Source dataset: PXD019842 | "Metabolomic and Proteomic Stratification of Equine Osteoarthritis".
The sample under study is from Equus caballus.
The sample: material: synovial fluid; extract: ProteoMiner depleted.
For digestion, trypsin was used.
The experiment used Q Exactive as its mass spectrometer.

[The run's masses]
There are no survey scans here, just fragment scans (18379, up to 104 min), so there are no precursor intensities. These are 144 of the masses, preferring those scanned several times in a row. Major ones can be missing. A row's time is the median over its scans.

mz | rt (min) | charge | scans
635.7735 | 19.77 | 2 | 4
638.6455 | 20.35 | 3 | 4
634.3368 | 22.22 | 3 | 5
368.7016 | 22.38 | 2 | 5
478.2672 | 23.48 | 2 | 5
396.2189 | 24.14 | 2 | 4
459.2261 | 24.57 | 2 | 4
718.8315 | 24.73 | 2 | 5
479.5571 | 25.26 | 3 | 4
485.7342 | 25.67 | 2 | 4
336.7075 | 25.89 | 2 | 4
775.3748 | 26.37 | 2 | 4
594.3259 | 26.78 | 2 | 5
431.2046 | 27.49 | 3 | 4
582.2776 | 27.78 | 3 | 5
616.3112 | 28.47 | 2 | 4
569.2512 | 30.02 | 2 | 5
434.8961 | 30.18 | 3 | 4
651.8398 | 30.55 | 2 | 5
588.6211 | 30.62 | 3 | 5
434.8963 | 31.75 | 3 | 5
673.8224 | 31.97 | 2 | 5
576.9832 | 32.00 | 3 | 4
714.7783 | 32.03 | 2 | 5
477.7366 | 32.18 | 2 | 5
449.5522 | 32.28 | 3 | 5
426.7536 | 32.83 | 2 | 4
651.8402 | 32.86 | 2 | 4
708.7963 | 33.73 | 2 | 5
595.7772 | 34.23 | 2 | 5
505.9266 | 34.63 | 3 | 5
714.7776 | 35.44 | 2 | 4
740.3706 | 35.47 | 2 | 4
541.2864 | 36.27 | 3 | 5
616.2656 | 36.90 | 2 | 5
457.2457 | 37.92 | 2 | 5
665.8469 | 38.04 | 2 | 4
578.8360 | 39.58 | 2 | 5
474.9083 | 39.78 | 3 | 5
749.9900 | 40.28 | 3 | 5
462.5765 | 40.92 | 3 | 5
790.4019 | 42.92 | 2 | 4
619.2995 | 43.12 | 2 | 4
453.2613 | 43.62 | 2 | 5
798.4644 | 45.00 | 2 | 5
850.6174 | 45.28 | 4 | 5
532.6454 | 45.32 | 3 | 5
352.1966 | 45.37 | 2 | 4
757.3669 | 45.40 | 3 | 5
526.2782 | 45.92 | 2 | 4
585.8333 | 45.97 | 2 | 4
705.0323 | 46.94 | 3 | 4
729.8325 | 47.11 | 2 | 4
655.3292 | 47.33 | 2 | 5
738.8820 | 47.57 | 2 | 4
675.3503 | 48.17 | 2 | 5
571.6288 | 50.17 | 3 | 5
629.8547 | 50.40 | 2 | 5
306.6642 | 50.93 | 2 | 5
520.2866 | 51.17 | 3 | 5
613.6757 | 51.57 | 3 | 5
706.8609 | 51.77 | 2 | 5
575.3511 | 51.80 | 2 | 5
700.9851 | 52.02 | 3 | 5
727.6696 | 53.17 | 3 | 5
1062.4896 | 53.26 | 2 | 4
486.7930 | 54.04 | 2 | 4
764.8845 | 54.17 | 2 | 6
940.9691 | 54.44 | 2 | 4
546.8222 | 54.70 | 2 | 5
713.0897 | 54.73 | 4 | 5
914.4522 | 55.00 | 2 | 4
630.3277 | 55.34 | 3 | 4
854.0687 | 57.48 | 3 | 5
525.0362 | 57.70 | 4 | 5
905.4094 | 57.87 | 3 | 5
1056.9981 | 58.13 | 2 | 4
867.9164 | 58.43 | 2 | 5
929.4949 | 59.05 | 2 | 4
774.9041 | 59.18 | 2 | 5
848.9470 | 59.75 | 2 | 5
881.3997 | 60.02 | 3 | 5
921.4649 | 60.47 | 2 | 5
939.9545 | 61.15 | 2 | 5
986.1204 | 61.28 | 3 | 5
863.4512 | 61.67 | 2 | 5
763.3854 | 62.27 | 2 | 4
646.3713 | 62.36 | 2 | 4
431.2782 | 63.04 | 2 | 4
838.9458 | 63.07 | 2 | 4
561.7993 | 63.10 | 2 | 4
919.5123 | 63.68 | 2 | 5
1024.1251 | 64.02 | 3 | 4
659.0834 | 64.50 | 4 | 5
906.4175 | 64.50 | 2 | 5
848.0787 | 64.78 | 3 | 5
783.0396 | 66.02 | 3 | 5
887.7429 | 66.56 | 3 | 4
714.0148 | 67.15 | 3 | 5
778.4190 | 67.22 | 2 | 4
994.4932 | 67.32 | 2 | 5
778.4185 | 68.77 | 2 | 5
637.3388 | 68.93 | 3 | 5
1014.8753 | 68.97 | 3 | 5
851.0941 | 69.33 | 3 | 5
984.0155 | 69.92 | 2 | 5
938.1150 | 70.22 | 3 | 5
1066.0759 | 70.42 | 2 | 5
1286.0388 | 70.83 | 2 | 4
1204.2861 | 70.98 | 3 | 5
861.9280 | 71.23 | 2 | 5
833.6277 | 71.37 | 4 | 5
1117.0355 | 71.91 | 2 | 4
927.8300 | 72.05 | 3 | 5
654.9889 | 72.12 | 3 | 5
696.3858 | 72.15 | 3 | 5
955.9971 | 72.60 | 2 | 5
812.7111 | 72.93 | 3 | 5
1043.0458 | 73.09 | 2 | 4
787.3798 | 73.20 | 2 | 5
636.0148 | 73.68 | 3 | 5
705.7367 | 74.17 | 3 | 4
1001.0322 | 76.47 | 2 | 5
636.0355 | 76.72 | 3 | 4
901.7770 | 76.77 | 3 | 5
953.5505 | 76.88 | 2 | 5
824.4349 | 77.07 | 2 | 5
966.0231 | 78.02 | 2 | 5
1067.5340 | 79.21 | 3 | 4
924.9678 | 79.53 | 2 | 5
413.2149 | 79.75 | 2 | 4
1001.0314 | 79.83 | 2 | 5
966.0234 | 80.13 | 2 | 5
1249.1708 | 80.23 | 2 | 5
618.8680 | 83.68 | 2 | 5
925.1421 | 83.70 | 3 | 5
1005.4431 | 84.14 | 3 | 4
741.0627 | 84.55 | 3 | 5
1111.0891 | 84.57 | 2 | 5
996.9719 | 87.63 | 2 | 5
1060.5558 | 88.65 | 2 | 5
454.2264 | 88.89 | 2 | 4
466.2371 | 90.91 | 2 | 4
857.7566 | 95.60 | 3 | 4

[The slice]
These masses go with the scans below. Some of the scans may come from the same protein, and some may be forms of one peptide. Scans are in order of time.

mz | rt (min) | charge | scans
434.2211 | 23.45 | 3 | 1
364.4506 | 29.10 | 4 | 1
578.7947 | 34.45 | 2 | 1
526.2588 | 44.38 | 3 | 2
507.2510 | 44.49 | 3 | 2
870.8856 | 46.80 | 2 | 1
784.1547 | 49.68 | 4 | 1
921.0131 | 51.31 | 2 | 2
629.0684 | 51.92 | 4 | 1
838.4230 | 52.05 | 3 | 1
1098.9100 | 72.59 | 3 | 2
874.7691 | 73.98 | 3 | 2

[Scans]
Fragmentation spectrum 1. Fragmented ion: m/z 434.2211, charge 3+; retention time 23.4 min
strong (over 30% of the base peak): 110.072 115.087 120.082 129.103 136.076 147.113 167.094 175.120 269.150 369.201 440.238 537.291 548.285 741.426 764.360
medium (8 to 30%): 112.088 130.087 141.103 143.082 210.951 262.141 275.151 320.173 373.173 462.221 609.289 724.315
Peaks accounted for: 175.120 is y1+ +R; 369.201 is y2+ +H(cam); 440.238 is y3+ +A; 537.291 is y4+ +P; 269.150 is y4++; 320.173 is b2+ +RY; 548.285 is b4+ +ID; 764.360 is b6+ +TD; 110.072 is immonium H; 112.088 is immonium R-NH3; 136.076 is immonium Y
Putative peptide: RYIDTDPAH(cam)R
ID confidence: 90%
Also possible: none
Source protein: Gelsolin (GSN, Q28372)

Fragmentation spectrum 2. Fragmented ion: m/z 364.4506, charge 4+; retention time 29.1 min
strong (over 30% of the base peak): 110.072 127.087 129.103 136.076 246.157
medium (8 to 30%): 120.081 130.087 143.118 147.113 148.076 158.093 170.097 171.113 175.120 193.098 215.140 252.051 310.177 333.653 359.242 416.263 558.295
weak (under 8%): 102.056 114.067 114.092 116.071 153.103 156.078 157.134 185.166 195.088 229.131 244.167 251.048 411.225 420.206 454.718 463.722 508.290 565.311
Peaks accounted for: 175.120 is y1+ +R; 246.157 is y2+ +A; 359.242 is y3+ +L; 416.263 is y4+ +G; 420.206 is b7++; 463.722 is b8++ +S; 158.093 is y1-NH3+; 229.131 is y2-NH3+; 454.718 is b8-H2O++; 215.140 is a2+; 102.056 is immonium E; 110.072 is immonium H
Putative peptide: LEHSRDTSLGLAR
ID confidence: 99%
Also possible: none
Source protein: a variant or close relative of Complement C3 (C3, A0A9L0RG95)

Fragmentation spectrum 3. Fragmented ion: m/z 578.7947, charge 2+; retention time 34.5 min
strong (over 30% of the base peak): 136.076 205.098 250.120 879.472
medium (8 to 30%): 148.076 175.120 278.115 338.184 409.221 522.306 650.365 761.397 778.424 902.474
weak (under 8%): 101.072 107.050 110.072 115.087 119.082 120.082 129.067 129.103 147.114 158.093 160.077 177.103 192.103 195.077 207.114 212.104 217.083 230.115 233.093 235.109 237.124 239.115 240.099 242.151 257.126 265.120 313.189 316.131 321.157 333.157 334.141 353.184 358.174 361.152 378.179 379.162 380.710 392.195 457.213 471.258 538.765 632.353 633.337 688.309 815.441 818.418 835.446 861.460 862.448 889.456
Peaks accounted for: 175.120 is y1+ +R; 338.184 is y2+ +Y; 409.221 is y3+ +A; 522.306 is y4+ +L; 650.365 is y5+ +Q; 778.424 is y6+ +Q; 879.472 is y7+ +T; 278.115 is b2+ +(cam)-GY; 379.162 is b3+ +T; 158.093 is y1-NH3+; 321.157 is y2-NH3+; 392.195 is y3-NH3+; 633.337 is y5-NH3+; 761.397 is y6-NH3+; 861.460 is y7-H2O+; 862.448 is y7-NH3+; 361.152 is b3-H2O+; 250.120 is a2+; 207.114 is AY-CO internal; 212.104 is TQ-H2O internal; 230.115 is TQ internal; 235.109 is AY internal; 237.124 is YT-CO internal; 242.151 is QL internal; 257.126 is QQ internal; 265.120 is YT internal; 313.189 is QLA internal; 358.174 is TQQ internal; 471.258 is TQQL internal; 101.072 is immonium Q; 136.076 is immonium Y
Putative peptide: (cam)-GYTQQLAYR
ID confidence: 65%
Also possible: none
Source protein: Complement C3 (C3, A0A9L0RG95), if the peptide is right

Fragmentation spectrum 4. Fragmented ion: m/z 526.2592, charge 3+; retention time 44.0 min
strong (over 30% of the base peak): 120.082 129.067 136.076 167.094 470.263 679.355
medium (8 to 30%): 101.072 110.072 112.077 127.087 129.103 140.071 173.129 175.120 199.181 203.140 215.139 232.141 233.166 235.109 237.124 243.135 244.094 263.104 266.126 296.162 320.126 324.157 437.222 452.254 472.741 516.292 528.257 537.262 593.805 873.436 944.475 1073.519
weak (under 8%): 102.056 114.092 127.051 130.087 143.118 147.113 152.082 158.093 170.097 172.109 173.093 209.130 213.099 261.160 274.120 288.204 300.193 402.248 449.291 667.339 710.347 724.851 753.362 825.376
Peaks accounted for: 175.120 is y1+ +R; 288.204 is y2+ +L; 402.248 is y3+ +N; 516.292 is y4+ +N; 679.355 is y5+ +Y; 873.436 is y6+ +H(cam); 437.222 is y6++; 944.475 is y7+ +A; 472.741 is y7++; 1073.519 is y8+ +E; 537.262 is y8++; 593.805 is y9++ +L; 667.339 is y10++ +F; 724.851 is y11++ +D; 753.362 is y12++ +G; 129.067 is b2+ +AG; 244.094 is b3+ +D; 158.093 is y1-NH3+; 528.257 is y8-H2O++; 101.072 is a2+; 215.139 is LE-CO internal; 233.166 is FL-CO internal; 235.109 is DF-CO internal; 243.135 is LE internal; 261.160 is FL internal; 263.104 is DF internal; 266.126 is AH(cam) internal; 320.126 is GDF internal; 102.056 is immonium E; 110.072 is immonium H; 120.082 is immonium F; 136.076 is immonium Y
Putative peptide: AGDFLEAH(cam)YNNLR
ID confidence: 90%
Also possible: none
Source protein: Complement C3 (C3, A0A9L0RG95)

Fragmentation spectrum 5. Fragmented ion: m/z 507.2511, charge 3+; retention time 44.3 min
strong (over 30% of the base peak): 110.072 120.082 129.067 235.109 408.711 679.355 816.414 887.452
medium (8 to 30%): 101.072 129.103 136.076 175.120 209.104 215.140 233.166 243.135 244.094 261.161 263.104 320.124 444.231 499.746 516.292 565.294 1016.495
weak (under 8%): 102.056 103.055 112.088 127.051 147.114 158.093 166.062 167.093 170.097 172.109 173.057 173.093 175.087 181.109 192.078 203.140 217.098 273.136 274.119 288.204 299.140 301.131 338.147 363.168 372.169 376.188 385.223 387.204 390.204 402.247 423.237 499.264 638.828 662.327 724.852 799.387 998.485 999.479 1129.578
Against scan 4, the neutral mass is about 57.02 Da lighter. The peaks in common include that scan's b2+, b3+, y1+, y2+, y3+, y4+ and y5+. Shifted by that mass, divided by the ion's charge: scan 4's y6+ to 816.414, y6++ to 408.711, y7+ to 887.452, y7++ to 444.231, y8+ to 1016.495.
Peaks accounted for: 175.120 is y1+ +R; 288.204 is y2+ +L; 402.247 is y3+ +N; 516.292 is y4+ +N; 679.355 is y5+ +Y; 816.414 is y6+ +H; 408.711 is y6++; 887.452 is y7+ +A; 444.231 is y7++; 1016.495 is y8+ +E; 1129.578 is y9+ +L; 565.294 is y9++; 638.828 is y10++ +F; 724.852 is y12++ +GD; 129.067 is b2+ +AG; 244.094 is b3+ +D; 158.093 is y1-NH3+; 385.223 is y3-NH3+; 499.264 is y4-NH3+; 662.327 is y5-NH3+; 799.387 is y6-NH3+; 998.485 is y8-H2O+; 499.746 is y8-H2O++; 101.072 is a2+; 173.057 is GD internal; 181.109 is AH-CO internal; 209.104 is AH internal; 215.140 is LE-CO internal; 233.166 is FL-CO internal; 235.109 is DF-CO internal; 243.135 is LE internal; 261.161 is FL internal; 263.104 is DF internal; 273.136 is HY-CO internal; 301.131 is HY internal; 320.124 is GDF internal; 338.147 is EAH internal; 372.169 is AHY internal; 376.188 is DFL internal; 390.204 is FLE internal; 102.056 is immonium E; 110.072 is immonium H; 112.088 is immonium R-NH3; 120.082 is immonium F; 136.076 is immonium Y
Putative peptide: AGDFLEAHYNNLR
ID confidence: 99%
Also possible: none
Source protein: Complement C3 (C3, A0A9L0RG95)

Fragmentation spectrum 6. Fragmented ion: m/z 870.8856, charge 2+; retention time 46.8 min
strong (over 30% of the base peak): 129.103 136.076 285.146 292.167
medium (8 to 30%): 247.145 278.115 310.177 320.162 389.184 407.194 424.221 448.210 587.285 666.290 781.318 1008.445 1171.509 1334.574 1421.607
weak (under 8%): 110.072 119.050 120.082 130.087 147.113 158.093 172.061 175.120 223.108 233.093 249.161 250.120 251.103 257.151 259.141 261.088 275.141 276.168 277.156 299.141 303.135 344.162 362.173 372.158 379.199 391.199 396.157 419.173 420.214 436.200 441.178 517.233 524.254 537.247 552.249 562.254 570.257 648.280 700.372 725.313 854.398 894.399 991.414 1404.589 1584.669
Peaks accounted for: 175.120 is y1+ +R; 276.168 is y2+ +T; 436.200 is y3+ +C(cam); 537.247 is y4+ +T; 666.290 is y5+ +E; 781.318 is y6+ +D; 894.399 is y7+ +L; 1008.445 is y8+ +N; 1171.509 is y9+ +Y; 1334.574 is y10+ +Y; 1421.607 is y11+ +S; 1584.669 is y12+ +Y; 320.162 is b2+ +(cam)-VY; 407.194 is b3+ +S; 570.257 is b4+ +Y; 158.093 is y1-NH3+; 259.141 is y2-NH3+; 419.173 is y3-NH3+; 648.280 is y5-H2O+; 991.414 is y8-NH3+; 1404.589 is y11-NH3+; 389.184 is b3-H2O+; 552.249 is b4-H2O+; 129.103 is a1+; 292.167 is a2+; 379.199 is a3+; 223.108 is YS-CO internal; 233.093 is YS-H2O internal; 250.120 is YN-CO internal; 251.103 is YS internal; 278.115 is YN internal; 391.199 is YNL internal; 441.178 is YYN internal; 136.076 is immonium Y
Putative peptide: (cam)-VYSYYNLDETC(cam)TR
ID confidence: 85%
Also possible: none
Source protein: Complement C3 (C3, A0A9L0RG95)

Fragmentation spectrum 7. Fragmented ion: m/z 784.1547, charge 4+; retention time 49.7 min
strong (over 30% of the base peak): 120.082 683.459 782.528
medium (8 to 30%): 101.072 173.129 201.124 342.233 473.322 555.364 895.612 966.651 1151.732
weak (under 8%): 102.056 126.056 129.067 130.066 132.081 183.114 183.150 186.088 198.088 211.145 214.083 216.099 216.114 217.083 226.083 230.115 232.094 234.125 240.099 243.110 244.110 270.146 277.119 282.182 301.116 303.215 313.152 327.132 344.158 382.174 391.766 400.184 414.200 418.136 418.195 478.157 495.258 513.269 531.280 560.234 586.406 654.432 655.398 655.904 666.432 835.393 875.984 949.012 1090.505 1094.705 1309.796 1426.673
Peaks accounted for: 303.215 is y2+ +RK; 473.322 is y4+ +AV; 586.406 is y5+ +I; 683.459 is y6+ +P; 342.233 is y6++; 782.528 is y7+ +V; 391.766 is y7++; 895.612 is y8+ +I; 966.651 is y9+ +A; 1094.705 is y10+ +Q; 1151.732 is y11+ +G; 1309.796 is y13+ +GT; 655.398 is y13++; 949.012 is y18++; 201.124 is b2+ +LS; 531.280 is b6+; 1090.505 is b11+; 666.432 is y6-NH3+; 875.984 is y17-NH3++; 183.114 is b2-H2O+; 270.146 is b3-H2O+; 414.200 is b5-H2O+; 513.269 is b6-H2O+; 173.129 is a2+; 183.150 is PI-CO internal; 186.088 is GQ internal; 198.088 is NT-H2O internal; 211.145 is PI internal; 214.083 is SSG-H2O internal; 216.099 is NT internal; 217.083 is SE internal; 230.115 is TQ internal; 232.094 is SSG internal; 243.110 is QN internal; 277.119 is FE internal; 282.182 is PIA internal; 344.158 is TQN internal; 101.072 is immonium Q; 102.056 is immonium E; 120.082 is immonium F; 655.904 is y13++ isotope
Putative peptide: LSSGSVSETQNFEQNTDGTGQAIVPIAVRK
ID confidence: 90%
Also possible: none
Source protein: C4a anaphylatoxin (LOC100059239, A0A9L0R7H5)

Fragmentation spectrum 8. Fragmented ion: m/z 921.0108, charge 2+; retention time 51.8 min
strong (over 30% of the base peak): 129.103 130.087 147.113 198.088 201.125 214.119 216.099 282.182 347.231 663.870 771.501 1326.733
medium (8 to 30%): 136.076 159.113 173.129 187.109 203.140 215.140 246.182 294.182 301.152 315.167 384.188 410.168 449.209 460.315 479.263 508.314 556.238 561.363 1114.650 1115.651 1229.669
Peaks accounted for: 147.113 is y1+ +K; 246.182 is y2+ +V; 347.231 is y3+ +T; 460.315 is y4+ +I; 561.363 is y5+ +T; 771.501 is y7+ +PL; 1114.650 is y10+ +SQQ; 1229.669 is y11+ +N(deam); 1326.733 is y12+ +P; 663.870 is y12++; 201.125 is b2+ +LS; 129.103 is y1-H2O+; 130.087 is y1-NH3+; 282.182 is b3-H2O+; 173.129 is a2+; 159.113 is SV-CO internal; 187.109 is SV internal; 198.088 is NT-H2O internal; 214.119 is VN internal; 215.140 is LT internal; 216.099 is NT internal; 301.152 is SVN internal; 315.167 is VNT internal; 556.238 is PN(deam)SQQ internal; 1115.651 is y10+ isotope
Putative peptide: LSVNTPN(deam)SQQPLTITVK
ID confidence: 90%
Also possible: LSVNTPNSQQ(deam)PLTITVK (5%)
The fragments leave the site open.
Source protein: a variant or close relative of Complement C3 (C3, A0A9L0RG95)

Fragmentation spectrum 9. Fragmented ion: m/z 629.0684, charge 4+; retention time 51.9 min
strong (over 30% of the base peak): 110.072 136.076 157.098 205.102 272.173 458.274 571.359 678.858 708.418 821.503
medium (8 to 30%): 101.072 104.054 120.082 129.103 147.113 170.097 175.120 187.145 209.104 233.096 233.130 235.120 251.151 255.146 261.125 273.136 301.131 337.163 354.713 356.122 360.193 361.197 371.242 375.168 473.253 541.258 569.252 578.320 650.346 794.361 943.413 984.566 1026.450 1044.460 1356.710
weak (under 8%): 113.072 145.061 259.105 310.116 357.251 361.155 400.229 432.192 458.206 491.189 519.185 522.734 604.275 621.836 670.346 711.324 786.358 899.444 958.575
Peaks accounted for: 175.120 is y1+ +R; 272.173 is y2+ +P; 371.242 is y3+ +V; 458.274 is y4+ +S; 571.359 is y5+ +L; 708.418 is y6+ +H; 354.713 is y6++; 821.503 is y7+ +L; 984.566 is y8+ +Y; 578.320 is y10++ +GN; 621.836 is y11++ +S; 650.346 is y12++ +G; 1356.710 is y13+ +G; 678.858 is y13++; 233.096 is b2+ +TM; 361.155 is b3+ +Q; 432.192 is b4+ +A; 569.252 is b5+ +H; 943.413 is b8+ +PYN; 1044.460 is b9+ +T; 522.734 is b9++; 255.146 is y2-NH3+; 670.346 is y13-NH3++; 1026.450 is b9-H2O+; 205.102 is a2+; 541.258 is a5+; 145.061 is GS internal; 209.104 is AH internal; 233.130 is PY-CO internal; 235.120 is HP internal; 251.151 is LH internal; 259.105 is SGN internal; 261.125 is PY internal; 337.163 is QAH internal; 375.168 is PYN internal; 101.072 is immonium Q; 104.054 is immonium M; 110.072 is immonium H; 136.076 is immonium Y
Putative peptide: TMQAHPYNTLGGSGNYLHLSVPR
ID confidence: 99%
Also possible: none
Source protein: Complement C3 (C3, A0A9L0RG95)

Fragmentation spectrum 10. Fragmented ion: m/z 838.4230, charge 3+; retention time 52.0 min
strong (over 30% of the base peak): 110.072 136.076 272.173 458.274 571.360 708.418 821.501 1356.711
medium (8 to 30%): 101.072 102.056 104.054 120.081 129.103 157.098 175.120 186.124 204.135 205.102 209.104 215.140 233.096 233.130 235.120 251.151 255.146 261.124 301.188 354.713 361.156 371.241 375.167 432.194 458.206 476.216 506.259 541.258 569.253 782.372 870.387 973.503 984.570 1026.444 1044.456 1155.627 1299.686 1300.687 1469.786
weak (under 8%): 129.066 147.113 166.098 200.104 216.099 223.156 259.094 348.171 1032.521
Same neutral mass as scan 9, at another charge and at about the same time. Shared peaks include that scan's y3+, y4+, y5+, y6+, y6++, y7+, y8+ and y13+.
Peaks accounted for: 175.120 is y1+ +R; 272.173 is y2+ +P; 371.241 is y3+ +V; 186.124 is y3++; 458.274 is y4+ +S; 571.360 is y5+ +L; 708.418 is y6+ +H; 354.713 is y6++; 821.501 is y7+ +L; 984.570 is y8+ +Y; 1155.627 is y10+ +GN; 1299.686 is y12+ +GS; 1356.711 is y13+ +G; 1469.786 is y14+ +L; 233.096 is b2+ +TM; 361.156 is b3+ +Q; 432.194 is b4+ +A; 569.253 is b5+ +H; 1044.456 is b9+; 255.146 is y2-NH3+; 1032.521 is y19-H2O++; 1026.444 is b9-H2O+; 205.102 is a2+; 541.258 is a5+; 200.104 is QA internal; 209.104 is AH internal; 215.140 is TL internal; 216.099 is NT internal; 223.156 is LH-CO internal; 233.130 is PY-CO internal; 235.120 is HP internal; 251.151 is LH internal; 261.124 is PY internal; 375.167 is PYN internal; 476.216 is PYNT internal; 101.072 is immonium Q; 104.054 is immonium M; 110.072 is immonium H; 136.076 is immonium Y; 1300.687 is y12+ isotope
Putative peptide: TMQAHPYNTLGGSGNYLHLSVPR
ID confidence: 99%
Also possible: none
Source protein: Complement C3 (C3, A0A9L0RG95)

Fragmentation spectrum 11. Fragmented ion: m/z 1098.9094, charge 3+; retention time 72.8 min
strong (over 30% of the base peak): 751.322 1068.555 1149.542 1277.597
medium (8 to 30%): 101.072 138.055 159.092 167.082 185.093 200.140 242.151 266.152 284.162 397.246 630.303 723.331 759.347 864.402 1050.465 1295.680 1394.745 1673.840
Peaks accounted for: no assignments
Putative peptide: no peptide assigned

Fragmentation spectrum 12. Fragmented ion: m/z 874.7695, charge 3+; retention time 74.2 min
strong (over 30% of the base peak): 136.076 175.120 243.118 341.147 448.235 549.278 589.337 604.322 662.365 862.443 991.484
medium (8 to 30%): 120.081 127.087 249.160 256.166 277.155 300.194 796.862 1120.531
Peaks accounted for: 175.120 is y1+ +R; 448.235 is y3+ +SW; 549.278 is y4+ +T; 662.365 is y5+ +L; 862.443 is y7+ +AE; 991.484 is y8+ +E; 1120.531 is y9+ +E; 277.155 is b2+ +LY; 589.337 is b6+; 249.160 is a2+; 256.166 is AAI internal; 341.147 is PGGE internal; 136.076 is immonium Y
Putative peptide: LYVAAAIIESPGGEMEEAELTSWR
ID confidence: 90%
Also possible: none
Source protein: C4a anaphylatoxin (LOC100059239, A0A9L0R7H5)

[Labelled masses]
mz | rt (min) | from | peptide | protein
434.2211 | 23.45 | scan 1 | RYIDTDPAH(cam)R | GSN
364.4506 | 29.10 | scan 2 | LEHSRDTSLGLAR | a variant or close relative of Complement C3 (A0A9L0RG95)
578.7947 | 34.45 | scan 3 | (cam)-GYTQQLAYR (uncertain) | Complement C3 (A0A9L0RG95), if the peptide is right
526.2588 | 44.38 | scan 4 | AGDFLEAH(cam)YNNLR | Complement C3 (A0A9L0RG95)
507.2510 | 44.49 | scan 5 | AGDFLEAHYNNLR | Complement C3 (A0A9L0RG95)
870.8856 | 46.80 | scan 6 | (cam)-VYSYYNLDETC(cam)TR | Complement C3 (A0A9L0RG95)
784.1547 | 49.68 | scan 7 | LSSGSVSETQNFEQNTDGTGQAIVPIAVRK | C4a anaphylatoxin (A0A9L0R7H5)
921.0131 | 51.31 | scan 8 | LSVNTPN(deam)SQQPLTITVK (site uncertain) | a variant or close relative of Complement C3 (A0A9L0RG95)
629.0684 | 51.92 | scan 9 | TMQAHPYNTLGGSGNYLHLSVPR | Complement C3 (A0A9L0RG95)
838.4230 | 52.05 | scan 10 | TMQAHPYNTLGGSGNYLHLSVPR | Complement C3 (A0A9L0RG95)
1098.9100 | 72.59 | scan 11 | unlabelled | -
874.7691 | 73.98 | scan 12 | LYVAAAIIESPGGEMEEAELTSWR | C4a anaphylatoxin (A0A9L0R7H5)

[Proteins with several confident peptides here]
- Scans 2, 4, 5, 6, 8, 9 and 10: 5 peptides of Complement C3 (C3, A0A9L0RG95) or of its close relatives. Scan 3 may belong here too.
- Scans 7 and 12: 2 peptides of C4a anaphylatoxin (LOC100059239, A0A9L0R7H5). These scans cover residues 338-361 and 409-438 of its 1744 residues.